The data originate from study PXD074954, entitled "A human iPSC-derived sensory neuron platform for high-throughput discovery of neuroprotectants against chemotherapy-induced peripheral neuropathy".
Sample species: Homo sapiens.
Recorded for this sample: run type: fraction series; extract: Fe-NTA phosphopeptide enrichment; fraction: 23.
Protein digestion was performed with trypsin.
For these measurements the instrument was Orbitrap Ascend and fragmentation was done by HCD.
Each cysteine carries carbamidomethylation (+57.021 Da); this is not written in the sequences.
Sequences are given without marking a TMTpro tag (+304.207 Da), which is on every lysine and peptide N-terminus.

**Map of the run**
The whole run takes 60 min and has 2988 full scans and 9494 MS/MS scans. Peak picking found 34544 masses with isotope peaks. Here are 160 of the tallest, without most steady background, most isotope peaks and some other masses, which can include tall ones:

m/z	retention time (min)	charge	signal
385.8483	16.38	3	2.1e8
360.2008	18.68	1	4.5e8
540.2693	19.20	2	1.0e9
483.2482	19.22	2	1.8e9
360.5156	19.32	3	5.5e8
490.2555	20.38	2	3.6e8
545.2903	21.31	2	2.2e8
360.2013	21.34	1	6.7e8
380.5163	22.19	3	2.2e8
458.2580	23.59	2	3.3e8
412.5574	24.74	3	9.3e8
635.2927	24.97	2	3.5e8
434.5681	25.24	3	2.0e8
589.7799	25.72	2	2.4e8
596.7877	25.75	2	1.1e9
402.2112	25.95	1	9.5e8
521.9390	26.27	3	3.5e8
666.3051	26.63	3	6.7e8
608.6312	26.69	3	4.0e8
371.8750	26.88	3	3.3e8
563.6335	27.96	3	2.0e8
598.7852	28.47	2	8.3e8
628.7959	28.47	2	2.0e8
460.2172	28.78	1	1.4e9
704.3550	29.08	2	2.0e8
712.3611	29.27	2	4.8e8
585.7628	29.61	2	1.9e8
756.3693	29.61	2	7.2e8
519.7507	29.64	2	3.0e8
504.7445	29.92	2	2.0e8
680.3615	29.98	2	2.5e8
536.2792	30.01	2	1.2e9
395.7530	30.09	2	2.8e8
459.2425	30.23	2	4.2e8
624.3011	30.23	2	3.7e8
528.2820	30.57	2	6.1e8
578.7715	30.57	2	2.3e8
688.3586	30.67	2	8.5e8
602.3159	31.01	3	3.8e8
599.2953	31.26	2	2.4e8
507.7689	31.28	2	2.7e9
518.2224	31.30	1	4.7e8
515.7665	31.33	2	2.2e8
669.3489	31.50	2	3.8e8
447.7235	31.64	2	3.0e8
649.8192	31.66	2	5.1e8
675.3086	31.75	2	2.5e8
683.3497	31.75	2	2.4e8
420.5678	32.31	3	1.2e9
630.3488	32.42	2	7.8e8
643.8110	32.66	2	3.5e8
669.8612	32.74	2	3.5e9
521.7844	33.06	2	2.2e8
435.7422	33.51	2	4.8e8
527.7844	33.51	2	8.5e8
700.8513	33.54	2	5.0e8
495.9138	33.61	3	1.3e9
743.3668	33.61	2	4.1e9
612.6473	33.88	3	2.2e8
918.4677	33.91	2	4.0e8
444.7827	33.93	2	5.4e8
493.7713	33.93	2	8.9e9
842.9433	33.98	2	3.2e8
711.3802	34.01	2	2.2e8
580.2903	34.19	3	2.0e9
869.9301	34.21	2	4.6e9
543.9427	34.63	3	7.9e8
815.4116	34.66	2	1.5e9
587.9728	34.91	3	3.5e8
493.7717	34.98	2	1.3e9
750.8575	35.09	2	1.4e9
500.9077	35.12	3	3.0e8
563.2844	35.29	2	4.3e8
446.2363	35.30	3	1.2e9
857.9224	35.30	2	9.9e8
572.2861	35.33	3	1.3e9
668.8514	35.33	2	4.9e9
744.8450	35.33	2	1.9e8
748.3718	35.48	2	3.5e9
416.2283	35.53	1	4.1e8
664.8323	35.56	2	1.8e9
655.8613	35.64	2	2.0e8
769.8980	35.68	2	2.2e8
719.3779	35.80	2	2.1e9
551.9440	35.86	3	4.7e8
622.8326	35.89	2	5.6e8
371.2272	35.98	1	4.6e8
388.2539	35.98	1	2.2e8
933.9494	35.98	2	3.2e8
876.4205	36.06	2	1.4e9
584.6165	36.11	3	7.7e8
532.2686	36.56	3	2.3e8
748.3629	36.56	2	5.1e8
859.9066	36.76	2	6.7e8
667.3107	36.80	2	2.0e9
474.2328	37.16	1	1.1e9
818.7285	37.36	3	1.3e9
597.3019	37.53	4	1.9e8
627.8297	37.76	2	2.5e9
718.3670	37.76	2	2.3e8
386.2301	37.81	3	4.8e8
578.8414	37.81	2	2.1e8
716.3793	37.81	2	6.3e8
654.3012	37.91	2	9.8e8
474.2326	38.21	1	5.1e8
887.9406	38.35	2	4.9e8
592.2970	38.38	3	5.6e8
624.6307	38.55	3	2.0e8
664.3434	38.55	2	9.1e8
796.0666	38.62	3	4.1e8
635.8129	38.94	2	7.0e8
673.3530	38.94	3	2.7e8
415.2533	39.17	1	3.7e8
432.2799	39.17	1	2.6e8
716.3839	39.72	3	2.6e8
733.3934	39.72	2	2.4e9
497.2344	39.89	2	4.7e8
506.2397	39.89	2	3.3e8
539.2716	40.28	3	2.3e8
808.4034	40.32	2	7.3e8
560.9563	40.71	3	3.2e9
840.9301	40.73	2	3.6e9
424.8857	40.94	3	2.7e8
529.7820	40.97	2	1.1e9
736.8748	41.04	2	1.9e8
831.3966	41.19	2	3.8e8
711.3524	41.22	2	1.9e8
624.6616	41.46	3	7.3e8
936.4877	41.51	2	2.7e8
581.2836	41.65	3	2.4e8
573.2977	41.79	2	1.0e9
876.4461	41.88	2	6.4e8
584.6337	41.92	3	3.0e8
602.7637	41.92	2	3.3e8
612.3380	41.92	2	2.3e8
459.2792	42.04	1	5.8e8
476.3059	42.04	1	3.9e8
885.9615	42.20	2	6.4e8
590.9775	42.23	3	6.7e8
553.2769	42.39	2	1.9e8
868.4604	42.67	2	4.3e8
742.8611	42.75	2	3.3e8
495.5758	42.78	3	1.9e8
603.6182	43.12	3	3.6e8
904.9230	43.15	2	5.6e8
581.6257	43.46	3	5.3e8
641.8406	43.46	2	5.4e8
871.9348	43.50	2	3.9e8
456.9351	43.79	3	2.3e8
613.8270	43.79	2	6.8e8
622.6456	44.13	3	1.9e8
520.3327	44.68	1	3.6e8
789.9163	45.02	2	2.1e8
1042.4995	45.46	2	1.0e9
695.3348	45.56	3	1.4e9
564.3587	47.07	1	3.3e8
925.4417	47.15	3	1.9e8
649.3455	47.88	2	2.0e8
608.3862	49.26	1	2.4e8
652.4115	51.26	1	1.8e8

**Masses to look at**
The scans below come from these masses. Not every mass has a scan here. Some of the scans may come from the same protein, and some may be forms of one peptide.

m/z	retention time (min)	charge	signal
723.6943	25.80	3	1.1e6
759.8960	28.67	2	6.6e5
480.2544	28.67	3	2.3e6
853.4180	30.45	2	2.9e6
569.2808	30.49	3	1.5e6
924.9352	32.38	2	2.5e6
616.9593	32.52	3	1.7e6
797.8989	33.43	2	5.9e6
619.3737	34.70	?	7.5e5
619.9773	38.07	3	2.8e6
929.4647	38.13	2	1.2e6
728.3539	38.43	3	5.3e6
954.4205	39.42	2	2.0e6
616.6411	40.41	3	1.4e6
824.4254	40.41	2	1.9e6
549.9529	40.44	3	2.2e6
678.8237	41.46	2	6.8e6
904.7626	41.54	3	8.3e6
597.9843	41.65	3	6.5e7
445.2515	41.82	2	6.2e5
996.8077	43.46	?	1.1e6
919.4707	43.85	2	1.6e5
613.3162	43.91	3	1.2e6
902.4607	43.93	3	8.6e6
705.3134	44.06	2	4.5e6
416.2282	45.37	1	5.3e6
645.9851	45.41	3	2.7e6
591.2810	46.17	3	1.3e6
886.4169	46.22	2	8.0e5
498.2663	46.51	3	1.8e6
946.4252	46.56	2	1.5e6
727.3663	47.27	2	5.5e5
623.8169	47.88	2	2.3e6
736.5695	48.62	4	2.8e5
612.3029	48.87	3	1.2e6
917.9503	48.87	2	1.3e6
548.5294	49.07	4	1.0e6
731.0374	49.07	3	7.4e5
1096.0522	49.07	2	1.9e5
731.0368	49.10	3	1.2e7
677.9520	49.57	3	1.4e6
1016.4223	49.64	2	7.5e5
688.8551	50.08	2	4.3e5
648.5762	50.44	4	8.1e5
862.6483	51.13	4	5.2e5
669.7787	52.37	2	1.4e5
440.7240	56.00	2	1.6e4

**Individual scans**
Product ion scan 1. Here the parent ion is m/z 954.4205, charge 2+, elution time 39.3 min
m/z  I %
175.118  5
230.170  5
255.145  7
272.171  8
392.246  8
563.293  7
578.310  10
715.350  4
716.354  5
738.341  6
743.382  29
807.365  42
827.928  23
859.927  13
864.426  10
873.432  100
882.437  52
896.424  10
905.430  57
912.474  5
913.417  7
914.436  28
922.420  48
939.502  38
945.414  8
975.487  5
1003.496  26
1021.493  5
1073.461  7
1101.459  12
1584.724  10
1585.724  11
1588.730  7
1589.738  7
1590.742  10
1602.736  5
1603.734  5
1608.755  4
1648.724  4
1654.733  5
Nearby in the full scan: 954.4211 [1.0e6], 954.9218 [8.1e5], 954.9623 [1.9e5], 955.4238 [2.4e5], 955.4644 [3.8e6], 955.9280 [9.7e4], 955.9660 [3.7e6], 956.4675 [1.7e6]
Candidates, best first:
* SGECS(ph)PVPM(ox)GSFPR (99%)
Assignments:
* 905.430 = p-H3PO4++
* 922.420 = p-CH4SO++
* 807.365 = b5-H3PO4
* 939.502 = y9-CH4SO
* 743.382 = y7-CH4SO
* 1003.496 = y9
* 1101.459 = b7
* 578.310 = b3
* 945.414 = p-H2O++
* 272.171 = y2
* 392.246 = b1
* 1073.461 = a7
* 255.145 = y2-NH3
* 563.293 = y5
* 738.341 = b4
* 175.118 = y1

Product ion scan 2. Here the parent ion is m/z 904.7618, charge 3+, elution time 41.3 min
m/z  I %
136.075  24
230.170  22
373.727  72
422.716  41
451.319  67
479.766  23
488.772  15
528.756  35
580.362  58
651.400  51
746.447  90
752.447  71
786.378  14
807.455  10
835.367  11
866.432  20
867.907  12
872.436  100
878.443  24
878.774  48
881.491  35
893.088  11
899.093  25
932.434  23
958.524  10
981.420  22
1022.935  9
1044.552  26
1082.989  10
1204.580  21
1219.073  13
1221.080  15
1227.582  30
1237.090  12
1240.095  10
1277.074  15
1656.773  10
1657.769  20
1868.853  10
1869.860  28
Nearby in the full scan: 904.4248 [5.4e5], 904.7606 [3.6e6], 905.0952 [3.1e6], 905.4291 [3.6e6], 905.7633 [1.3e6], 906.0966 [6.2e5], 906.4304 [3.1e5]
Candidates, best first:
* TTRT(ph)PDTSTYCYETAEK (90%)
Assignments:
* 746.447 = b4-H3PO4
* 373.727 = b4-H3PO4++
* 752.447 = y4
* 451.319 = y1
* 580.362 = y2
* 651.400 = y3
* 422.716 = b4++
* 528.756 = b6++
* 881.491 = y5
* 1044.552 = y6
* 899.093 = p-NH3+++
* 136.075 = immonium Y
* 479.766 = b6-H3PO4++
* 1204.580 = y7
* 1657.769 = y11 M+1
* 1656.773 = y11
* 1868.853 = y13
* 958.524 = b6-H3PO4
* 1022.935 = b14-NH3++

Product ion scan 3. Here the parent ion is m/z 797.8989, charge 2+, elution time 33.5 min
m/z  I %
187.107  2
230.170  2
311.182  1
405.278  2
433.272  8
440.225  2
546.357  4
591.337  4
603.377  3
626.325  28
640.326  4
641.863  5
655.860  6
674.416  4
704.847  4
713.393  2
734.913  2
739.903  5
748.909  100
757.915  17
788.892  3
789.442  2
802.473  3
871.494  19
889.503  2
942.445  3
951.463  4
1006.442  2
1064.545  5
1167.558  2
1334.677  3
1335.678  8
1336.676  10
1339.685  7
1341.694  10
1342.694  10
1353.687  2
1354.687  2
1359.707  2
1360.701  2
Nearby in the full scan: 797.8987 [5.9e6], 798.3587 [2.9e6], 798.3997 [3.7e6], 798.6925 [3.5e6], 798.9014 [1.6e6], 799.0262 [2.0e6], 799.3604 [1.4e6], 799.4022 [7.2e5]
Candidates, best first:
* QLGAQS(ph)PGREPA (99%)
Assignments:
* 748.909 = p-H3PO4++
* 626.325 = y6
* 871.494 = b6-H3PO4
* 433.272 = b1
* 655.860 = b10-H3PO4++
* 1064.545 = y11-H3PO4
* 951.463 = b6-H2O
* 591.337 = b9-H3PO4++
* 704.847 = b10++
* 546.357 = b2
* 674.416 = b4
* 640.326 = b9++
* 603.377 = b3
* 802.473 = b5
* 788.892 = p-H2O++
* 187.107 = y2
* 405.278 = a1
* 440.225 = int. PGRE
* 311.182 = int. PGR

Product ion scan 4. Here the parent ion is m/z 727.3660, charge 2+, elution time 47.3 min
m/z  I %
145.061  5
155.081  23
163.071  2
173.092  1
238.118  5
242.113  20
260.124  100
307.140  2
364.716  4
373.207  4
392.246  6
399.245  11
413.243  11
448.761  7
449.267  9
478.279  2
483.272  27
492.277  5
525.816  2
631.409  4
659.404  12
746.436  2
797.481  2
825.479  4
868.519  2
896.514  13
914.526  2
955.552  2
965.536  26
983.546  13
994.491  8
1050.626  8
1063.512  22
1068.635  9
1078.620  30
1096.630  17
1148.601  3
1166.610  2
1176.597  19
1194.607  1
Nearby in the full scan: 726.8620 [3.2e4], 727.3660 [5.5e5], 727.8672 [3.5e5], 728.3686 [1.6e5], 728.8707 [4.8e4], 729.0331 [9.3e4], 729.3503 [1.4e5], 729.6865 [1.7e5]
Candidates, best first:
* SGPIS(ph)PASIPGS (99%)
Assignments:
* 260.124 = y3
* 155.081 = int. GP
* 1063.512 = b8-H2O
* 242.113 = y3-H2O
* 1176.597 = b9-H2O
* 1096.630 = b9-H3PO4
* 983.546 = b8-H3PO4
* 896.514 = b7-H3PO4
* 659.404 = b4
* 449.267 = b2
* 994.491 = b7
* 392.246 = b1
* 145.061 = y2-H2O
* 631.409 = a4
* 825.479 = b6-H3PO4
* 373.207 = y4
* 1166.610 = a9
* 163.071 = y2
* 1194.607 = b9

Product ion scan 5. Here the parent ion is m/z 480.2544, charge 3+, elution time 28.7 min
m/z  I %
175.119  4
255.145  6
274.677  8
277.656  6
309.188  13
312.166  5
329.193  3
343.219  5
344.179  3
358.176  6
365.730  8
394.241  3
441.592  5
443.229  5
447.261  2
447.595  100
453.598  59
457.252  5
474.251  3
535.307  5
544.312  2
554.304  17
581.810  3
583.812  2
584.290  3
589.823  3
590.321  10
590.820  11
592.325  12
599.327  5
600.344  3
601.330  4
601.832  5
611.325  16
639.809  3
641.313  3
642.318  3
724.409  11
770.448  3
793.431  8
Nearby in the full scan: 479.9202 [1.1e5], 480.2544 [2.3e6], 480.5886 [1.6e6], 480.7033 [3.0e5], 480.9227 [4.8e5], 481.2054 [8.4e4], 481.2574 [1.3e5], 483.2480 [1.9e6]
Candidates, best first:
* SRS(ph)LGPGAGPR (95%)
Assignments:
* 447.595 = p-H3PO4+++
* 554.304 = y6
* 611.325 = y7
* 309.188 = b3-H3PO4++
* 724.409 = y8
* 274.677 = b2++
* 793.431 = y9-H3PO4
* 365.730 = b4-H3PO4++
* 358.176 = b3++
* 255.145 = y2-NH3
* 277.656 = y6++
* 443.229 = b5++
* 312.166 = y3-NH3
* 535.307 = b9-H3PO4++
* 457.252 = y5
* 175.119 = y1
* 394.241 = b5-H3PO4++
* 584.290 = b9++
* 474.251 = p-H2O+++
* 329.193 = y3

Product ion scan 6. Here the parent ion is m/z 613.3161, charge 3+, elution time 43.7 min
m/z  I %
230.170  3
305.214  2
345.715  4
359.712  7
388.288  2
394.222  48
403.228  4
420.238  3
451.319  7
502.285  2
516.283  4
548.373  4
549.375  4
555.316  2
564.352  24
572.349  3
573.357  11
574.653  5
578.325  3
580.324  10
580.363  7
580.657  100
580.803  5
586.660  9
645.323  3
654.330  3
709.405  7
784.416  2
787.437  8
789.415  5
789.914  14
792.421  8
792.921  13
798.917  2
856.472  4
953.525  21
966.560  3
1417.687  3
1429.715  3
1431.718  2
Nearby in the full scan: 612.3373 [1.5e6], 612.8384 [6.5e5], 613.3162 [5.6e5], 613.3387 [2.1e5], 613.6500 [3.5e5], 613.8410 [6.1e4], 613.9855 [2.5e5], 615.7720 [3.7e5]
Candidates, best first:
* RGAES(ph)PFEEK (99%)
Assignments:
* 580.657 = p-H3PO4+++
* 394.222 = b5-H3PO4++
* 953.525 = y5
* 787.437 = b5-H3PO4
* 451.319 = y1
* 709.405 = y3
* 359.712 = b4++
* 580.363 = y2
* 580.803 = b8-H3PO4++
* 856.472 = y4
* 516.283 = b7-H3PO4++
* 645.323 = b9-H3PO4++
* 572.349 = b3-NH3
* 305.214 = cleaved tag

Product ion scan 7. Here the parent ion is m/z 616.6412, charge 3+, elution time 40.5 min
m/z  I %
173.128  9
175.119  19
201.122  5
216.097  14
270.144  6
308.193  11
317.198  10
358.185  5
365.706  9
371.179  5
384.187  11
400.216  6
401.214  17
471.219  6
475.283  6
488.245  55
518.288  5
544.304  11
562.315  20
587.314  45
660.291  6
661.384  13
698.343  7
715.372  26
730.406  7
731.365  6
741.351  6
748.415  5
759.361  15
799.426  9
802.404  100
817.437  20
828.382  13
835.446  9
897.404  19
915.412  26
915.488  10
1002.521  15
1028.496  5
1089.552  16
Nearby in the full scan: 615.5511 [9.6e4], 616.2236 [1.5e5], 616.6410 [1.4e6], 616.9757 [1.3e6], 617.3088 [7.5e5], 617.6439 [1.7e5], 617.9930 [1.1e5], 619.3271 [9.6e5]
Candidates, best first:
* TS(ph)SVSSISQVSPER (60%)
* T(ph)SSVSSISQVSPER (35%)
Same sequence; the site is what is uncertain.
Assignments, taking the likeliest candidate:
* 802.404 = y7
* 488.245 = y4
* 587.314 = y5
* 715.372 = y6
* 915.412 = b6-H2O
* 562.315 = b3-H3PO4
* 175.119 = y1
* 401.214 = y3
* 1089.552 = y10
* 759.361 = b4
* 1002.521 = y9
* 216.097 = int. SQ
* 828.382 = b5-H2O
* 661.384 = b4-H3PO4
* 384.187 = y3-NH3
* 915.488 = y8
* 173.128 = int. SI-CO
* 835.446 = b6-H3PO4
* 698.343 = y6-NH3
* 660.291 = b3
* 475.283 = b2-H3PO4
* 471.219 = y4-NH3
* 731.365 = a4
* 741.351 = b4-H2O
* 1028.496 = b7-H2O
* 201.122 = int. SI
* 748.415 = b5-H3PO4

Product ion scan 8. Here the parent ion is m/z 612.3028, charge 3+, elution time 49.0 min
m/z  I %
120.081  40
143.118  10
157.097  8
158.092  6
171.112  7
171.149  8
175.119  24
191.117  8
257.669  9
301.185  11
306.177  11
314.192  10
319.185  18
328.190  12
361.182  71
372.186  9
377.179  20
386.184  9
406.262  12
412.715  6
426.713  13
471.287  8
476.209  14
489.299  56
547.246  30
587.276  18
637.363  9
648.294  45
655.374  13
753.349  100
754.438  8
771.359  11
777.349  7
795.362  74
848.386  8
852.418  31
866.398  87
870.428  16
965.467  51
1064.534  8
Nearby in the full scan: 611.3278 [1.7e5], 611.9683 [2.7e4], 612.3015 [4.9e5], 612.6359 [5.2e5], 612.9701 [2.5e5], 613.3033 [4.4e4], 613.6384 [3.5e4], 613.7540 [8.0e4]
Candidates, best first:
* TT(ph)PSVVAFTADGER (99%)
Assignments:
* 753.349 = b4-H2O
* 866.398 = y8
* 795.362 = y7
* 361.182 = y3
* 489.299 = b2-H3PO4
* 965.467 = y9
* 648.294 = y6
* 120.081 = immonium F
* 852.418 = b5-H2O
* 547.246 = y5
* 175.119 = y1
* 587.276 = b2
* 870.428 = b5
* 476.209 = y4
* 406.262 = b1
* 771.359 = b4
* 143.118 = int. VA-CO
* 848.386 = y8-H2O
* 1064.534 = y10
* 171.112 = int. VA
* 777.349 = y7-H2O
* 158.092 = y1-NH3

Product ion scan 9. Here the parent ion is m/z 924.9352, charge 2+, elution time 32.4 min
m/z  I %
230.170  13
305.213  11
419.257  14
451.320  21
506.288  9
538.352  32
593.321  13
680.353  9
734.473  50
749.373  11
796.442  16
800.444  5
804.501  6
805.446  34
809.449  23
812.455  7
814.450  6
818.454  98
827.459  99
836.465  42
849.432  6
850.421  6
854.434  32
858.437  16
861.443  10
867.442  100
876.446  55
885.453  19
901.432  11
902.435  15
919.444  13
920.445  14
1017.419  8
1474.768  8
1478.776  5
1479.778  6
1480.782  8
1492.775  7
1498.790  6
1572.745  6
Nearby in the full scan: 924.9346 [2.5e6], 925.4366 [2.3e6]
Candidates, best first:
* NSSSS(ph)TS(ph)PVSK (75%)
* NSSSST(ph)S(ph)PVSK (15%)
Same sequence; the site is what is uncertain.
Assignments, taking the likeliest candidate:
* 734.473 = y4
* 538.352 = y2
* 451.320 = y1
* 419.257 = b1
* 593.321 = b3
* 749.373 = b5-H3PO4
* 305.213 = cleaved tag
* 506.288 = b2
* 680.353 = b4
* 1017.419 = b7-H3PO4
* 850.421 = b6-H3PO4

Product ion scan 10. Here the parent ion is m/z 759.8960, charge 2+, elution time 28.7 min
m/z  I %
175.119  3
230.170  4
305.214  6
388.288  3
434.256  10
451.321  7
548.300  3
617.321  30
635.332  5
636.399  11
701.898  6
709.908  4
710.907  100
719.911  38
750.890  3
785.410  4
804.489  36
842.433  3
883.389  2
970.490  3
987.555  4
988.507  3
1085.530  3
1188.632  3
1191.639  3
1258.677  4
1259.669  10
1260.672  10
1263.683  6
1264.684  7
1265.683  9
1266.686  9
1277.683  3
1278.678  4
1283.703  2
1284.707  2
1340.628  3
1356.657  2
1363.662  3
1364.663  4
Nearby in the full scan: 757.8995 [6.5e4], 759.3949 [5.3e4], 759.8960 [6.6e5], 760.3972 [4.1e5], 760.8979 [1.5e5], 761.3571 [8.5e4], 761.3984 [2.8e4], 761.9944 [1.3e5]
Candidates, best first:
* EGGS(ph)PAGQK (99%)
Assignments:
* 710.907 = p-H3PO4++
* 804.489 = y5
* 617.321 = b4-H3PO4
* 636.399 = y3
* 434.256 = b1
* 451.321 = y1
* 305.214 = cleaved tag
* 987.555 = y8-H3PO4
* 785.410 = b6-H3PO4
* 548.300 = b3
* 750.890 = p-H2O++
* 842.433 = b7-H3PO4
* 970.490 = b8-H3PO4
* 1085.530 = y8
* 883.389 = b6

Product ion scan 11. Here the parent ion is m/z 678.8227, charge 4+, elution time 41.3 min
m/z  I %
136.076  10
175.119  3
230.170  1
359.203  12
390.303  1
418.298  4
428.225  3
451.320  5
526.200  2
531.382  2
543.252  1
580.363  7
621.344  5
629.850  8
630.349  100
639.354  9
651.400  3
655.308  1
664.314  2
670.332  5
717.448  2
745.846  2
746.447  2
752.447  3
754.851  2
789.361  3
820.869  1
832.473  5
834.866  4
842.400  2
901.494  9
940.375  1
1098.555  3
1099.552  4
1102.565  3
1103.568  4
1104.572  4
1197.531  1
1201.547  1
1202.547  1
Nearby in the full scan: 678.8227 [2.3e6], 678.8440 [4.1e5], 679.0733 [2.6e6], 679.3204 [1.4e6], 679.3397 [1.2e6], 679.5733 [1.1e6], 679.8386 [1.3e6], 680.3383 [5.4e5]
Candidates, best first:
* TTRT(ph)PDTSTYCYETAEK (25%)
* TTRTPDTSTY(ph)CYETAEK (20%)
* TTRTPDTS(ph)TYCYETAEK (15%)
* TTRTPDTST(ph)YCYETAEK (5%)
Same sequence; the site is what is uncertain.
Assignments, taking the likeliest candidate:
* 136.076 = immonium Y
* 580.363 = y2
* 451.320 = y1
* 834.866 = b11++
* 651.400 = y3
* 752.447 = y4
* 664.314 = b9-H2O++
* 746.447 = b4-H3PO4
* 745.846 = b10-H2O++
* 754.851 = b10++

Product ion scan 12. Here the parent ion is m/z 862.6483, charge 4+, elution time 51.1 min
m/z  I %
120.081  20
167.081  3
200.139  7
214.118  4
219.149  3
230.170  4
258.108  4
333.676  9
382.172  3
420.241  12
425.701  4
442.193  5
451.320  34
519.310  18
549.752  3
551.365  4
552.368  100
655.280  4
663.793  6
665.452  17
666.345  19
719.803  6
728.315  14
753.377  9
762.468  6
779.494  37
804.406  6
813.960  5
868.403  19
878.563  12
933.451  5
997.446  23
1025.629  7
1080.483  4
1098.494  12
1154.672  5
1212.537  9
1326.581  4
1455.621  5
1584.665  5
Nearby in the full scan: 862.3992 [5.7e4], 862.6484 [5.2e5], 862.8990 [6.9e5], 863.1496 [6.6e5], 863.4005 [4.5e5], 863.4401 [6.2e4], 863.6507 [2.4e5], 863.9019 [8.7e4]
Candidates, best first:
* DVM(ox)SDETNNEETES(ph)PSQEFVNITK (75%)
* DVM(ox)SDETNNEETESPS(ph)QEFVNITK (15%)
* DVM(ox)SDETNNEET(ph)ESPSQEFVNITK (10%)
Same sequence; the site is what is uncertain.
Assignments, taking the likeliest candidate:
* 552.368 = y2
* 779.494 = y4
* 451.320 = y1
* 997.446 = b6
* 120.081 = immonium F
* 666.345 = b3
* 868.403 = b5
* 519.310 = b2
* 665.452 = y3
* 878.563 = y5
* 1098.494 = b7
* 420.241 = b1
* 1212.537 = b8
* 753.377 = b4
* 1025.629 = y6
* 762.468 = y4-NH3
* 804.406 = b5-CH4SO
* 1584.665 = b11
* 1455.621 = b10
* 442.193 = int. PSQE
* 1154.672 = y7
* 933.451 = b6-CH4SO
* 1326.581 = b9
* 214.118 = int. VN
* 1080.483 = b7-H2O
* 258.108 = int. QE

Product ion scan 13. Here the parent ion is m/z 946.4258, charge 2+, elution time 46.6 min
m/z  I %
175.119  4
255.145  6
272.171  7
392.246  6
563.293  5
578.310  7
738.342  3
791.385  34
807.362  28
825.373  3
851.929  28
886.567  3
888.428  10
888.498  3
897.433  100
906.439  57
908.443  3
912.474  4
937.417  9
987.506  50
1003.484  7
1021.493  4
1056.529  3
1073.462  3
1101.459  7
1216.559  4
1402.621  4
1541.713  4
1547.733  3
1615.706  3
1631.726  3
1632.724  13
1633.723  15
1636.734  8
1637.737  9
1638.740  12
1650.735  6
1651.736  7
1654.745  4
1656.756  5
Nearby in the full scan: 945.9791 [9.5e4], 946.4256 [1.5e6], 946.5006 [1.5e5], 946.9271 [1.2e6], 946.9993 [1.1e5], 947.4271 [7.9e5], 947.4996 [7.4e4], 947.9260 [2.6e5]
Compared with scan 1, this peptide measures about 15.99 Da lighter. The peaks in common include that scan's b1, b3, b4, b7, y1, y2 and y5. Shifted by that mass: that scan's y9 to 987.506.
Candidates, best first:
* SGECS(ph)PVPMGSFPR (99%)
Assignments:
* 897.433 = p-H3PO4++
* 987.506 = y9
* 791.385 = y7
* 807.362 = b5-H3PO4
* 937.417 = p-H2O++
* 1101.459 = b7
* 1003.484 = b7-H3PO4
* 578.310 = b3
* 272.171 = y2
* 255.145 = y2-NH3
* 392.246 = b1
* 563.293 = y5
* 1216.559 = y11-H3PO4
* 1402.621 = y13-H3PO4
* 175.119 = y1
* 1056.529 = y10-H3PO4
* 738.342 = b4
* 1073.462 = a7

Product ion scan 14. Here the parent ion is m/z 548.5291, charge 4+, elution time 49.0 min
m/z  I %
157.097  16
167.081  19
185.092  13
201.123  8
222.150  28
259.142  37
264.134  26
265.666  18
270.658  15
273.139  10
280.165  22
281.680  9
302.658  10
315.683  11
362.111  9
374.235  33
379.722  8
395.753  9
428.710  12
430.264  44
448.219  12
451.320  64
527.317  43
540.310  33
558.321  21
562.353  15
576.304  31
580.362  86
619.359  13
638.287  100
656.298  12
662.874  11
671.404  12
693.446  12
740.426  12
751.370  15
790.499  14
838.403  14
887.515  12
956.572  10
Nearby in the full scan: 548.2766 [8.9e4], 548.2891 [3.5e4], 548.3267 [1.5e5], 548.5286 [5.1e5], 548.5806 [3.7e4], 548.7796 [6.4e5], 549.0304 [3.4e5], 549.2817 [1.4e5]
Candidates, best first:
* S(ph)PSLSPSPPS(ph)PLEK (98%)
Assignments:
* 638.287 = b3-H2O
* 580.362 = y2
* 451.320 = y1
* 430.264 = y5-H3PO4++
* 527.317 = y7-H3PO4++
* 576.304 = y7++
* 558.321 = b3-H3PO4
* 167.081 = int. PS-H2O
* 157.097 = int. PS-CO
* 751.370 = b4-H2O
* 562.353 = y2-H2O
* 838.403 = b5-H2O
* 790.499 = y4
* 185.092 = int. PS
* 619.359 = y9-H3PO4++
* 693.446 = y3
* 671.404 = b4-H3PO4
* 656.298 = b3
* 662.874 = y10-H3PO4++
* 956.572 = y6-H3PO4
* 395.753 = y4++
* 362.111 = int. PPS(ph)
* 281.680 = y2-H2O++
* 201.123 = int. SL

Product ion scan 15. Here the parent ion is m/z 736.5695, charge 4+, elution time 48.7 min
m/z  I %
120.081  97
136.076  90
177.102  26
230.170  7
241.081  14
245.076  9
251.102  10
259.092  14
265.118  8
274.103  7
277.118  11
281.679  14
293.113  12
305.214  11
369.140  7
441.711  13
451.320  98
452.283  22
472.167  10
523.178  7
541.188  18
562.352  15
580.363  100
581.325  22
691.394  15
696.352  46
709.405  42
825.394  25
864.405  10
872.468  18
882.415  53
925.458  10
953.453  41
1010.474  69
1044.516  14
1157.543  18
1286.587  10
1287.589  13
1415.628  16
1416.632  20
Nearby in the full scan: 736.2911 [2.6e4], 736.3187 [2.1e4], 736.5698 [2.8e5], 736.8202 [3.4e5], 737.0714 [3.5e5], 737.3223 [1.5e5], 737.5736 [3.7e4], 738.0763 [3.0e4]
Candidates, best first:
* FEDEGAGFEESS(ph)ETGDYEEK (50%)
* FEDEGAGFEES(ph)SETGDYEEK (30%)
* FEDEGAGFEESSET(ph)GDYEEK (20%)
Same sequence; the site is what is uncertain.
Assignments, taking the likeliest candidate:
* 580.363 = y2
* 451.320 = y1
* 120.081 = immonium F
* 136.076 = immonium Y
* 1010.474 = b7
* 882.415 = b5
* 696.352 = b3
* 709.405 = y3
* 953.453 = b6
* 825.394 = b4
* 581.325 = b2
* 452.283 = b1
* 1416.632 = b10 M+1
* 1157.543 = b8
* 872.468 = y4
* 1415.628 = b10
* 562.352 = y2-H2O
* 691.394 = y3-H2O
* 241.081 = int. EE-H2O
* 259.092 = int. EE
* 1044.516 = y6
* 281.679 = y2-H2O++
* 1287.589 = b9 M+1
* 293.113 = int. YE
* 305.214 = cleaved tag
* 277.118 = int. FE
* 925.458 = a6
* 864.405 = b5-H2O
* 1286.587 = b9
* 245.076 = int. ED
* 265.118 = int. YE-CO
* 274.103 = int. TGD

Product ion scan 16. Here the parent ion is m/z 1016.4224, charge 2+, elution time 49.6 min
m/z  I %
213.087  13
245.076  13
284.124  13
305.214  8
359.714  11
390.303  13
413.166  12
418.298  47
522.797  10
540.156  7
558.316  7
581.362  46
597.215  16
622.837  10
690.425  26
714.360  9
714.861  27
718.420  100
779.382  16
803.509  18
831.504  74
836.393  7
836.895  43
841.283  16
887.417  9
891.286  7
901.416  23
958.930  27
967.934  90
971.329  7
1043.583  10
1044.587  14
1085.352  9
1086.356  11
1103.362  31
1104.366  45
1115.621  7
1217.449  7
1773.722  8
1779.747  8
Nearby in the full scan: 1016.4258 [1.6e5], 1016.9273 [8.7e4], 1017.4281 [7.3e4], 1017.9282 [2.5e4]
Candidates, best first:
* IYHLPDAES(ph)DEDED (99%)
Assignments:
* 718.420 = b3
* 831.504 = b4
* 418.298 = b1
* 581.362 = b2
* 1103.362 = y10-H3PO4
* 690.425 = a3
* 803.509 = a4
* 284.124 = int. PDA
* 245.076 = y2-H2O
* 390.303 = a1
* 213.087 = int. PD
* 413.166 = int. PDAE
* 1043.583 = b6
* 714.360 = b10-H3PO4++
* 305.214 = cleaved tag
* 891.286 = y8-H3PO4
* 836.393 = b12-H3PO4++

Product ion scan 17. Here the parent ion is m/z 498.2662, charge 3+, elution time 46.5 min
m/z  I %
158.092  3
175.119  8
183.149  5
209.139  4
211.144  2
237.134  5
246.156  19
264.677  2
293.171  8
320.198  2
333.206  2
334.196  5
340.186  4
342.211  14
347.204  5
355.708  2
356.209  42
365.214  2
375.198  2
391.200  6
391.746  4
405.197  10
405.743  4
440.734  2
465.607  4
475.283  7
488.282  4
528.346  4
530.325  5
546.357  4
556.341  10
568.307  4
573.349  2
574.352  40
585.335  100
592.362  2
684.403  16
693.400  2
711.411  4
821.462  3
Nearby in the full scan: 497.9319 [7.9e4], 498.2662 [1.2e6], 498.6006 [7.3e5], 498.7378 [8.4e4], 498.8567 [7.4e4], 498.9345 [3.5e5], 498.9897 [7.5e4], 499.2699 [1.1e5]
Candidates, best first:
* TS(ph)VHVPLEAR (55%)
* T(ph)SVHVPLEAR (45%)
Same sequence; the site is what is uncertain.
Assignments, taking the likeliest candidate:
* 585.335 = y5
* 356.209 = b4-H3PO4++
* 574.352 = b3-H3PO4
* 246.156 = y2
* 684.403 = y6
* 405.197 = b4++
* 175.119 = y1
* 293.171 = y5++
* 475.283 = b2-H3PO4
* 334.196 = y6-NH3++
* 237.134 = int. VH
* 183.149 = int. PL-CO
* 711.411 = b4-H3PO4
* 209.139 = int. VH-CO
* 405.743 = b5-H3PO4++
* 340.186 = int. PLE
* 465.607 = p-H3PO4+++
* 568.307 = y5-NH3
* 488.282 = y4
* 158.092 = y1-NH3
* 821.462 = y7
* 375.198 = y3
* 211.144 = int. PL

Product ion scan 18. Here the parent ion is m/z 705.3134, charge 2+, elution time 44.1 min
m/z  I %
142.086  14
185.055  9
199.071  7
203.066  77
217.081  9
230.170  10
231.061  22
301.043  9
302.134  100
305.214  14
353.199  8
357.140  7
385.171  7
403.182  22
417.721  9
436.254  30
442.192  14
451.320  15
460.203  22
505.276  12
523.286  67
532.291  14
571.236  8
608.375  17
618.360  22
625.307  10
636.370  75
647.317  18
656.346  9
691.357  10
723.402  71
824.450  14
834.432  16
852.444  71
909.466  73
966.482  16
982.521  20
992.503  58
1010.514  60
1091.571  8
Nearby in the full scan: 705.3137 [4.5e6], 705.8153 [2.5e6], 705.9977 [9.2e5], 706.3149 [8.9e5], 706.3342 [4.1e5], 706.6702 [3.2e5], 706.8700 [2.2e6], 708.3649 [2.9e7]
Candidates, best first:
* MSISEGTVS(ph)D (99%)
Assignments:
* 302.134 = y3-H3PO4
* 203.066 = y2-H3PO4
* 636.370 = b3
* 909.466 = b6
* 723.402 = b4
* 852.444 = b5
* 523.286 = b2
* 1010.514 = b7
* 992.503 = b7-H2O
* 436.254 = b1
* 403.182 = y4-H3PO4
* 460.203 = y5-H3PO4
* 618.360 = b3-H2O
* 982.521 = a7
* 608.375 = a3
* 834.432 = b5-H2O
* 305.214 = cleaved tag
* 824.450 = a5
* 505.276 = b2-H2O
* 301.043 = y2
* 217.081 = int. SE
* 1091.571 = b8-H2O
* 199.071 = int. SE-H2O

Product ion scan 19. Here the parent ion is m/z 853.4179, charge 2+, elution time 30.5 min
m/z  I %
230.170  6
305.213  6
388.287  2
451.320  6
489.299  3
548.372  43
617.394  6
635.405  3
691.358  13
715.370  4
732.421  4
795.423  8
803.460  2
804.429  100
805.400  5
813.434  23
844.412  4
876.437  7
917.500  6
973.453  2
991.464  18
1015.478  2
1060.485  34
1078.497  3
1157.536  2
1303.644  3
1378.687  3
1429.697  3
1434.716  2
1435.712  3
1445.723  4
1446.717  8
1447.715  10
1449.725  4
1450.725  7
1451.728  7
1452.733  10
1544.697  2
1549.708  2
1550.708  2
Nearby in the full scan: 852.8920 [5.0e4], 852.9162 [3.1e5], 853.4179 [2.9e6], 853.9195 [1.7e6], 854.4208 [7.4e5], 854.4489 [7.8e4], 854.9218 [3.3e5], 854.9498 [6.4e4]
Candidates, best first:
* PSSDNADS(ph)PK (99%)
Assignments:
* 804.429 = p-H3PO4++
* 548.372 = y2
* 1060.485 = b8-H3PO4
* 991.464 = b7
* 691.358 = b4
* 876.437 = b6
* 305.213 = cleaved tag
* 617.394 = y3-H3PO4
* 917.500 = y6-H3PO4
* 451.320 = y1
* 805.400 = b5
* 732.421 = y4-H3PO4
* 844.412 = p-H2O++
* 715.370 = y3
* 489.299 = b2
* 1157.536 = b9-H3PO4
* 1015.478 = y6
* 973.453 = b7-H2O
* 803.460 = y5-H3PO4

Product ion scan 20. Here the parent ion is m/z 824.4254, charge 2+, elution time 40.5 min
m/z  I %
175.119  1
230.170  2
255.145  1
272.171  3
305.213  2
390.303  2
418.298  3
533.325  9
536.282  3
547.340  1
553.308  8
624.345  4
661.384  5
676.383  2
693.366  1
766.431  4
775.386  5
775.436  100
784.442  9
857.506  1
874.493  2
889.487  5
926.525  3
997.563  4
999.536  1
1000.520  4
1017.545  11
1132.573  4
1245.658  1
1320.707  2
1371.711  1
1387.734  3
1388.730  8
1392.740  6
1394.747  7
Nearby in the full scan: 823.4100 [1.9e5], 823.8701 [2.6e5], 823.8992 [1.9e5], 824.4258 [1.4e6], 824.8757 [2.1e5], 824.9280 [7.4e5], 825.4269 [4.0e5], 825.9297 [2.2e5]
Candidates, best first:
* LDQPVS(ph)APPSPR (99%)
Assignments:
* 775.436 = p-H3PO4++
* 1017.545 = y10-H3PO4
* 533.325 = b2
* 553.308 = y5
* 889.487 = y9-H3PO4
* 661.384 = b3
* 997.563 = b7-H3PO4
* 624.345 = y6
* 1132.573 = y11-H3PO4
* 418.298 = b1
* 926.525 = b6-H3PO4
* 272.171 = y2
* 536.282 = y5-NH3
* 305.213 = cleaved tag
* 390.303 = a1
* 857.506 = b5
* 693.366 = y7-H3PO4
* 255.145 = y2-NH3
* 175.119 = y1

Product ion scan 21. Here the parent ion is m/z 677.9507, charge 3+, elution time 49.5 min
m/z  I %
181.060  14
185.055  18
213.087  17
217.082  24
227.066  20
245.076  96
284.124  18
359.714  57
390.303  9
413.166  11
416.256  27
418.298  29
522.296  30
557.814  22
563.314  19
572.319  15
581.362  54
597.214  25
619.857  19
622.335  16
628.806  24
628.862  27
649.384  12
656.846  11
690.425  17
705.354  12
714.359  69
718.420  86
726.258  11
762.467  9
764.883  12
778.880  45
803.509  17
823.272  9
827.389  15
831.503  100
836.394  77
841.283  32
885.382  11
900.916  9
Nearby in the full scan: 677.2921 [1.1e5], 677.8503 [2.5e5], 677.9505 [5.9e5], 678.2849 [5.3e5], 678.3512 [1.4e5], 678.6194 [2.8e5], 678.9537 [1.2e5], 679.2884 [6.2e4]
Same neutral mass as scan 16, in a different charge state and at about the same time. Recurring here: scan 16's b1, b2, b3 and b4.
Candidates, best first:
* IYHLPDAES(ph)DEDED (99%)
Assignments:
* 831.503 = b4
* 245.076 = y2-H2O
* 718.420 = b3
* 836.394 = b12-H3PO4++
* 714.359 = b10-H3PO4++
* 359.714 = b3++
* 581.362 = b2
* 778.880 = b11-H3PO4++
* 522.296 = b6++
* 418.298 = b1
* 416.256 = b4++
* 557.814 = b7++
* 284.124 = int. PDA
* 803.509 = a4
* 213.087 = int. PD
* 690.425 = a3
* 622.335 = b8++
* 413.166 = int. PDAE
* 885.382 = b12++
* 656.846 = b9-H3PO4++
* 390.303 = a1
* 900.916 = b13-H3PO4++

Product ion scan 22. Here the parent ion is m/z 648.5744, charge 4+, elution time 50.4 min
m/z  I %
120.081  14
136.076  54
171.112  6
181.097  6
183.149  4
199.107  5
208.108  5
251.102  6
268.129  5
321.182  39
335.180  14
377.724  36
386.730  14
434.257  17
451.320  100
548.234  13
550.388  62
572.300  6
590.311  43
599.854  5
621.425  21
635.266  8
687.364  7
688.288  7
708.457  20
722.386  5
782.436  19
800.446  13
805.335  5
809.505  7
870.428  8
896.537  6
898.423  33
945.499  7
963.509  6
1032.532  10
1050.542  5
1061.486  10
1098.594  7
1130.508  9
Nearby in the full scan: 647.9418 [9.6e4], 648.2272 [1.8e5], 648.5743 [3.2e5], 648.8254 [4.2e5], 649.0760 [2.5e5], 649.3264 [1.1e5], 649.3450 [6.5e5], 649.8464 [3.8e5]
Candidates, best first:
* ESS(ph)PLYSPTFSDSTSAVK (65%)
* ES(ph)SPLYSPTFSDSTSAVK (30%)
Same sequence; the site is what is uncertain.
Assignments, taking the likeliest candidate:
* 451.320 = y1
* 550.388 = y2
* 136.076 = immonium Y
* 590.311 = b3-H3PO4
* 898.423 = b5
* 621.425 = y3
* 708.457 = y4
* 434.257 = b1
* 120.081 = immonium F
* 800.446 = b5-H3PO4
* 548.234 = int. PTFSD
* 1061.486 = b6
* 1130.508 = b7-H2O
* 870.428 = a5
* 635.266 = int. PTFSDS
* 1098.594 = y8
* 687.364 = b4-H3PO4
* 688.288 = b3
* 809.505 = y5
* 181.097 = int. PT-H2O
* 963.509 = b6-H3PO4
* 251.102 = int. YS
* 171.112 = int. AV
* 896.537 = y6
* 1050.542 = b7-H3PO4
* 722.386 = y11++
* 199.107 = int. PT

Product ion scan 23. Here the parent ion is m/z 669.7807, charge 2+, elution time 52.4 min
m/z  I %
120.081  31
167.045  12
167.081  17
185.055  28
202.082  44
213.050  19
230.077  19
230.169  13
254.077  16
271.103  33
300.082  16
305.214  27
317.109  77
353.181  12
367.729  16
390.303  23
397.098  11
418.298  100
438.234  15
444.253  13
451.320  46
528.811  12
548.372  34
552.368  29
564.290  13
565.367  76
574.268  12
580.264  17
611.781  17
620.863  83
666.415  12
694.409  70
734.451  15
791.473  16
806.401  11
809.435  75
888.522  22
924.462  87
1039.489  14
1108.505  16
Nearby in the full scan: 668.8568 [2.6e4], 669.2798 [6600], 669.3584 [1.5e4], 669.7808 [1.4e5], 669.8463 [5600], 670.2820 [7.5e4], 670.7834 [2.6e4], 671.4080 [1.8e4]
Candidates, best first:
* LFEDDDS(ph)N (90%)
Assignments:
* 418.298 = b1
* 924.462 = b5
* 317.109 = y3-H3PO4
* 565.367 = b2
* 809.435 = b4
* 694.409 = b3
* 202.082 = y2-H3PO4
* 120.081 = immonium F
* 305.214 = cleaved tag
* 390.303 = a1
* 1108.505 = b7-H3PO4
* 1039.489 = b6
* 666.415 = a3

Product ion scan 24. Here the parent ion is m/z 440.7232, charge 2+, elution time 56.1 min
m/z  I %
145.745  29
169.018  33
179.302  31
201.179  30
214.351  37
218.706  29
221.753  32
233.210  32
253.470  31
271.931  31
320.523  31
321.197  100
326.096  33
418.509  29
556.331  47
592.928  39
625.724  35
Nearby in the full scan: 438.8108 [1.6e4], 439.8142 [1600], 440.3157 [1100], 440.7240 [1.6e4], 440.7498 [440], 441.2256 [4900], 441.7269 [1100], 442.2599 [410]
Candidates, best first: not identified

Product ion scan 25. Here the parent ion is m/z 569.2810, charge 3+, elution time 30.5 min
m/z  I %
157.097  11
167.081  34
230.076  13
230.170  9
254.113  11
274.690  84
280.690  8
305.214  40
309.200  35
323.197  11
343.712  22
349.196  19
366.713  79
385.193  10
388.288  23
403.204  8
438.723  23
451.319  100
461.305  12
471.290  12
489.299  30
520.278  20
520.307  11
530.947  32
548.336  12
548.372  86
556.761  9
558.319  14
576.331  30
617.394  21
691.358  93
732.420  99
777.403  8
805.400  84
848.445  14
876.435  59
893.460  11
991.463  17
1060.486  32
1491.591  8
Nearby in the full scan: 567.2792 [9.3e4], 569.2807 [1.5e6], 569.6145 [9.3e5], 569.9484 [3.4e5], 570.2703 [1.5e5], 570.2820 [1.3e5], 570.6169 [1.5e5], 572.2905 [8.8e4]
Same neutral mass as scan 19, at another charge and at about the same time. Shared peaks include that scan's b2, b4, b5, b6, b7, y1 and y2.
Candidates, best first:
* PSSDNADS(ph)PK (99%)
Assignments:
* 451.319 = y1
* 732.420 = y4-H3PO4
* 691.358 = b4
* 548.372 = y2
* 805.400 = b5
* 274.690 = y2++
* 366.713 = y4-H3PO4++
* 876.435 = b6
* 305.214 = cleaved tag
* 309.200 = y3-H3PO4++
* 1060.486 = b8-H3PO4
* 489.299 = b2
* 576.331 = b3
* 617.394 = y3-H3PO4
* 991.463 = b7
* 848.445 = a6
* 558.319 = b3-H2O
* 230.076 = int. DN
* 548.336 = a3
* 471.290 = b2-H2O
* 461.305 = a2
* 777.403 = a5

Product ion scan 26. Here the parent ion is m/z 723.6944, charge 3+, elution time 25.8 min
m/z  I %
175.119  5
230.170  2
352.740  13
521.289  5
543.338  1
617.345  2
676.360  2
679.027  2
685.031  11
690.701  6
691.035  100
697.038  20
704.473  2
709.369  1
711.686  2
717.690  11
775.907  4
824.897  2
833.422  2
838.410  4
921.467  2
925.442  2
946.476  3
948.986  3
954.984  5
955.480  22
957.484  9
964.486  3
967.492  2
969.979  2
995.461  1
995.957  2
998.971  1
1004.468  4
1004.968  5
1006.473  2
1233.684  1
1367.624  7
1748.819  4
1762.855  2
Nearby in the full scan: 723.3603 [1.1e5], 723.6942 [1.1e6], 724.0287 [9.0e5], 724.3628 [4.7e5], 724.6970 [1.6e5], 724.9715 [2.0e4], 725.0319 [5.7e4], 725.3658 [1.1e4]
Candidates, best first:
* TDSTESSGTQS(ph)PKR (80%)
* TDSTESS(ph)GTQSPKR (10%)
* TDSTESSGT(ph)QSPKR (5%)
Same sequence; the site is what is uncertain.
Assignments, taking the likeliest candidate:
* 691.035 = p-H3PO4+++
* 352.740 = y3++
* 717.690 = p-H2O+++
* 1367.624 = b11-H3PO4
* 521.289 = b2
* 175.119 = y1
* 775.907 = y12-H3PO4++
* 838.410 = b5
* 948.986 = b13-H3PO4++
* 704.473 = y3
* 824.897 = y12++
* 833.422 = y13-H3PO4++
* 925.442 = b6
* 617.345 = y9-H3PO4++
* 1233.684 = y9-H3PO4
* 709.369 = b4

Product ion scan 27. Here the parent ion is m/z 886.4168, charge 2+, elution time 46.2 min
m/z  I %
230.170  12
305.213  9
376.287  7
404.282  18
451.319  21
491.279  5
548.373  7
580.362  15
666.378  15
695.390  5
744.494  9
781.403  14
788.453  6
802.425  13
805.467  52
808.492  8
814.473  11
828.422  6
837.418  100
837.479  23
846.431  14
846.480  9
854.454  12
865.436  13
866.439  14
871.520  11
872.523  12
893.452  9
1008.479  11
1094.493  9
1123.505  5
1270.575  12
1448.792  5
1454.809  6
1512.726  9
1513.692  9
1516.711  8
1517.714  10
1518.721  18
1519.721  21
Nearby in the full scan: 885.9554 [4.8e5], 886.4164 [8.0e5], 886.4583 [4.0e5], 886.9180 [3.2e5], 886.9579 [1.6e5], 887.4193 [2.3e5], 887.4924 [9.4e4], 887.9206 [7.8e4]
Candidates, best first:
* VFDDES(ph)DEK (99%)
Assignments:
* 451.319 = y1
* 404.282 = b1
* 580.362 = y2
* 666.378 = b3
* 781.403 = b4
* 1270.575 = y8-H3PO4
* 1008.479 = y6-H3PO4
* 893.452 = y5-H3PO4
* 305.213 = cleaved tag
* 1094.493 = b7-H3PO4
* 376.287 = a1
* 1123.505 = y7-H3PO4
* 695.390 = y3

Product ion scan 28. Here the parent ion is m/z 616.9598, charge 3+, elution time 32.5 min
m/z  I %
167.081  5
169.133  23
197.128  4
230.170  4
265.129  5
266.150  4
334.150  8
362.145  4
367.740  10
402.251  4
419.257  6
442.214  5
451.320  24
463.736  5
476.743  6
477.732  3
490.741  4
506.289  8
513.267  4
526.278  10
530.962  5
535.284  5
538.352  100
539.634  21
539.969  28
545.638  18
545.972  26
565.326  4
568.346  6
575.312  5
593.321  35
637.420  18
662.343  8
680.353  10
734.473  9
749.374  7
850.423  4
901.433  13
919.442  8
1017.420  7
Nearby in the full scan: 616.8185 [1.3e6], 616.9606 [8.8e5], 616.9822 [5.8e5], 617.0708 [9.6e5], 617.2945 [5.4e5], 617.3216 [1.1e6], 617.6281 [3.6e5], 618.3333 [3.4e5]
Candidates, best first:
* NSSSS(ph)TS(ph)PVSK (70%)
* NSSSST(ph)S(ph)PVSK (20%)
Same sequence; the site is what is uncertain.
Assignments, taking the likeliest candidate:
* 538.352 = y2
* 593.321 = b3
* 451.320 = y1
* 169.133 = int. PV-CO
* 637.420 = y3
* 680.353 = b4
* 367.740 = y4++
* 734.473 = y4
* 506.289 = b2
* 662.343 = b4-H2O
* 1017.420 = b7-H3PO4
* 749.374 = b5-H3PO4
* 419.257 = b1
* 575.312 = b3-H2O
* 197.128 = int. PV
* 402.251 = y5-H3PO4++
* 850.423 = b6-H3PO4
* 565.326 = a3

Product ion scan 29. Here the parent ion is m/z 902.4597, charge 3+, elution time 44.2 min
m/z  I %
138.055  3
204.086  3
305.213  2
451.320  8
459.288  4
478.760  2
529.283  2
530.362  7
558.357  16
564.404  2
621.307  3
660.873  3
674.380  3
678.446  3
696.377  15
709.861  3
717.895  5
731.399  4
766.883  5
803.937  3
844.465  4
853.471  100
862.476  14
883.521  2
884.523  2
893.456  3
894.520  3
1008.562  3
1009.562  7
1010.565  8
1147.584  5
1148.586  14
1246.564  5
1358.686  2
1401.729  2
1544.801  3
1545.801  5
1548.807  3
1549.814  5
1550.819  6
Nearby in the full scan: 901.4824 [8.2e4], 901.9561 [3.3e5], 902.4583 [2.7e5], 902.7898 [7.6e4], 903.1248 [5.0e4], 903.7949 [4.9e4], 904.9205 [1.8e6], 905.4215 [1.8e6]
Candidates, best first:
* T(ph)ASQGPQTDSVIQNSENIK (55%)
* TAS(ph)QGPQTDSVIQNSENIK (35%)
Same sequence; the site is what is uncertain.
Assignments, taking the likeliest candidate:
* 451.320 = y1
* 1550.819 = y11
* 459.288 = b2-H3PO4
* 731.399 = b5-H3PO4
* 674.380 = b4-H3PO4
* 894.520 = y5
* 678.446 = y3
* 1008.562 = y6
* 564.404 = y2
* 305.213 = cleaved tag
* 1358.686 = b11-H3PO4

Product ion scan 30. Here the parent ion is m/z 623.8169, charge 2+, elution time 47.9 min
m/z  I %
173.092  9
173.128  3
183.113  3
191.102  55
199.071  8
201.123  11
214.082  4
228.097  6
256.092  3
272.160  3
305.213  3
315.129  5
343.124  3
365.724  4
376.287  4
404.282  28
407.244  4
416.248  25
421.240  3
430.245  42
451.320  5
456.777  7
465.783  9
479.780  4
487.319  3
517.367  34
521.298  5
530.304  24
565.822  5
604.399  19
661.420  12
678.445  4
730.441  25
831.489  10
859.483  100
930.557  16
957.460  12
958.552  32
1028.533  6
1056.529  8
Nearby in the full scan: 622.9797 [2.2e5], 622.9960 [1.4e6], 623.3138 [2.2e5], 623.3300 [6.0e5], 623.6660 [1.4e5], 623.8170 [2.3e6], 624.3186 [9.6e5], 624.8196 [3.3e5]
Candidates, best first:
* VLSGS(ph)EVTA (99%)
Assignments:
* 859.483 = b6-H3PO4
* 191.102 = y2
* 517.367 = b2
* 958.552 = b7-H3PO4
* 404.282 = b1
* 730.441 = b5-H3PO4
* 604.399 = b3
* 957.460 = b6
* 661.420 = b4
* 201.123 = int. LS
* 173.092 = y2-H2O
* 1056.529 = b7
* 1028.533 = a7
* 376.287 = a1
* 173.128 = int. LS-CO
* 305.213 = cleaved tag
* 272.160 = y3-H2O
* 183.113 = int. LS-H2O

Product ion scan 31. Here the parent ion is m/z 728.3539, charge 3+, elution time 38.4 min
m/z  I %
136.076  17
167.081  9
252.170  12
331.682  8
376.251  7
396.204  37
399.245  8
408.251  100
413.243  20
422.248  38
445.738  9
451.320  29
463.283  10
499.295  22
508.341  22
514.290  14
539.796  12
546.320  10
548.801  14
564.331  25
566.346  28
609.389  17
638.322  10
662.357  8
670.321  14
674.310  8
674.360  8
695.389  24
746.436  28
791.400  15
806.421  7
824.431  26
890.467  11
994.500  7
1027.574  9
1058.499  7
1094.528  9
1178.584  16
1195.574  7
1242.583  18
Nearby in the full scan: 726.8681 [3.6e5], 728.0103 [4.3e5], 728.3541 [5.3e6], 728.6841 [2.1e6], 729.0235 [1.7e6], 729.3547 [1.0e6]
Candidates, best first:
* ASTIS(ph)PPSSM(ox)EEDK (99%)
Assignments:
* 451.320 = y1
* 746.436 = b5-H3PO4
* 566.346 = y2
* 824.431 = y4
* 564.331 = b3
* 695.389 = y3
* 1242.583 = y8
* 1178.584 = y8-CH4SO
* 670.321 = y9++
* 463.283 = b2
* 546.320 = b3-H2O
* 638.322 = y9-CH4SO++
* 1027.574 = b8-H3PO4
* 376.251 = b1
* 806.421 = y4-H2O
* 1058.499 = y6
* 994.500 = y6-CH4SO

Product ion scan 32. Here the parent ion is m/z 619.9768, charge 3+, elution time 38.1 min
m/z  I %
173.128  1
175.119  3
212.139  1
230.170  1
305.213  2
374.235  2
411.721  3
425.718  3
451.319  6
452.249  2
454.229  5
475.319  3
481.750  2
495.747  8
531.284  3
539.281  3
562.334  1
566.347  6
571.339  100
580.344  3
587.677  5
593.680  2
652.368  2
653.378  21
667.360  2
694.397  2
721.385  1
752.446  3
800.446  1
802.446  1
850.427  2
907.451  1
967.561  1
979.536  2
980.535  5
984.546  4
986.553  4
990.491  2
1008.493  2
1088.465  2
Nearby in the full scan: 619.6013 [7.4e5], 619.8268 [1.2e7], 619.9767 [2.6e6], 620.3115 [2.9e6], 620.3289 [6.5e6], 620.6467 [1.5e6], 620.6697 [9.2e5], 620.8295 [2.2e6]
Candidates, best first:
* M(ox)SIS(ph)EGTVSDK (99%)
Assignments:
* 653.378 = y3
* 451.319 = y1
* 566.347 = y2
* 752.446 = y4
* 539.281 = b2
* 452.249 = b1
* 1088.465 = b7-H2O
* 652.368 = b3
* 1008.493 = b7-H3PO4
* 850.427 = b5-H3PO4
* 305.213 = cleaved tag
* 907.451 = b6-H3PO4
* 721.385 = b4-H3PO4

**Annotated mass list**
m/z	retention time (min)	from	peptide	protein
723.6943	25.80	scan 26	TDSTESSGTQS(ph)PKR (site uncertain)	APC
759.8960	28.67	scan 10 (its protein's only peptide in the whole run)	EGGS(ph)PAGQK	PARP14 (rests on one peptide)
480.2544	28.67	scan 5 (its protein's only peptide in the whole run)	SRS(ph)LGPGAGPR	NTHL1 (rests on one peptide)
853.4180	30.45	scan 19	PSSDNADS(ph)PK	ARHGEF12
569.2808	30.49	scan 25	PSSDNADS(ph)PK	ARHGEF12
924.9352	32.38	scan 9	NSSSS(ph)TS(ph)PVSK (site uncertain)	APC
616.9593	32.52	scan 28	NSSSS(ph)TS(ph)PVSK (site uncertain)	APC
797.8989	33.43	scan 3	QLGAQS(ph)PGREPA	MAP1B
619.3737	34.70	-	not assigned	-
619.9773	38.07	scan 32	M(ox)SIS(ph)EGTVSDK	MAP1B
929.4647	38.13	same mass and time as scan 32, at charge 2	M(ox)SIS(ph)EGTVSDK	MAP1B
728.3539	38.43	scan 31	ASTIS(ph)PPSSM(ox)EEDK	MAP1B
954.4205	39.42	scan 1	SGECS(ph)PVPM(ox)GSFPR	APC
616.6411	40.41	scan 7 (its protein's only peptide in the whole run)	TS(ph)SVSSISQVSPER (site uncertain)	PI4KA (rests on one peptide)
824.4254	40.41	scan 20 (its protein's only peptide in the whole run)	LDQPVS(ph)APPSPR	CCDC6 (rests on one peptide)
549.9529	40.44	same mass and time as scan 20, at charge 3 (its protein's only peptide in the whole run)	LDQPVS(ph)APPSPR	CCDC6 (rests on one peptide)
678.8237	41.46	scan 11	TTRT(ph)PDTSTYCYETAEK (only a guess)	MAP1B, if the peptide is right
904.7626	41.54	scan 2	TTRT(ph)PDTSTYCYETAEK	MAP1B
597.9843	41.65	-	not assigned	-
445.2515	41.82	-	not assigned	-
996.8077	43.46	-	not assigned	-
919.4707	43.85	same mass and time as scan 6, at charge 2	RGAES(ph)PFEEK	MAP1B
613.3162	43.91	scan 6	RGAES(ph)PFEEK	MAP1B
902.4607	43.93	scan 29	T(ph)ASQGPQTDSVIQNSENIK (site uncertain)	ARHGEF12
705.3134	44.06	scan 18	MSISEGTVS(ph)D	MAP1B
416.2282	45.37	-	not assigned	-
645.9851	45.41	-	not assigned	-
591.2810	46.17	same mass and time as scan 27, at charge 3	VFDDES(ph)DEK	HTATSF1
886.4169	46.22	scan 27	VFDDES(ph)DEK	HTATSF1
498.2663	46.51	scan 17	TS(ph)VHVPLEAR (site uncertain)	FRS2
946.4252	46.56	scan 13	SGECS(ph)PVPMGSFPR	APC
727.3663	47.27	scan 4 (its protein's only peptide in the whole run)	SGPIS(ph)PASIPGS	ARID1B (rests on one peptide)
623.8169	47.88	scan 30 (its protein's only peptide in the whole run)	VLSGS(ph)EVTA	SLC43A1 (rests on one peptide)
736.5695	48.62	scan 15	FEDEGAGFEESS(ph)ETGDYEEK (site uncertain)	MAP1B
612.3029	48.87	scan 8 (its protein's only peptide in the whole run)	TT(ph)PSVVAFTADGER	HSPA9 (rests on one peptide)
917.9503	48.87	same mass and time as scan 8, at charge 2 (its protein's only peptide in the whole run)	TT(ph)PSVVAFTADGER	HSPA9 (rests on one peptide)
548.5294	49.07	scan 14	S(ph)PSLSPSPPS(ph)PLEK	MAP1B
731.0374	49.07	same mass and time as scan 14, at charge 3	S(ph)PSLSPSPPS(ph)PLEK	MAP1B
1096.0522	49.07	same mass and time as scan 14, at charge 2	S(ph)PSLSPSPPS(ph)PLEK	MAP1B
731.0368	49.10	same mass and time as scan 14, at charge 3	S(ph)PSLSPSPPS(ph)PLEK	MAP1B
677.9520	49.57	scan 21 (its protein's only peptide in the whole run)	IYHLPDAES(ph)DEDED	SEPTIN2 (rests on one peptide)
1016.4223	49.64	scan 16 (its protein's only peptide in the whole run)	IYHLPDAES(ph)DEDED	SEPTIN2 (rests on one peptide)
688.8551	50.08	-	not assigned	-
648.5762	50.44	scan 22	ESS(ph)PLYSPTFSDSTSAVK (site uncertain)	MAP1B
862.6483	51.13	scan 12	DVM(ox)SDETNNEETES(ph)PSQEFVNITK (site uncertain)	MAP1B
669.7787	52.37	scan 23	LFEDDDS(ph)N	HTATSF1
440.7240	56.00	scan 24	not assigned	-

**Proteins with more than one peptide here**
- Scans 1, 9, 13, 26 and 28: 3 peptides of Adenomatous polyposis coli protein (APC, P25054). These scans cover residues 107-120, 2238-2248 and 2820-2833 of its 2843 residues.
- Scans 2, 3, 6, 12, 14, 15, 18, 22, 31 and 32: 10 peptides of Microtubule-associated protein 1B (MAP1B, P46821). These scans cover residues 926-945, 1071-1082, 1141-1164, 1204-1217, 1256-1269, 1423-1432, 1519-1529, 1791-1808 and 2031-2047 of its 2468 residues. Scan 11 may belong here too.
- Scans 19, 25 and 29: 2 peptides of Rho guanine nucleotide exchange factor 12 (ARHGEF12, Q9NZN5). These scans cover residues 302-311 and 1286-1304 of its 1544 residues.
- Scans 23 and 27: 2 peptides of 17S U2 SnRNP complex component HTATSF1 (HTATSF1, O43719). These scans cover residues 637-645 and 696-703 of its 755 residues.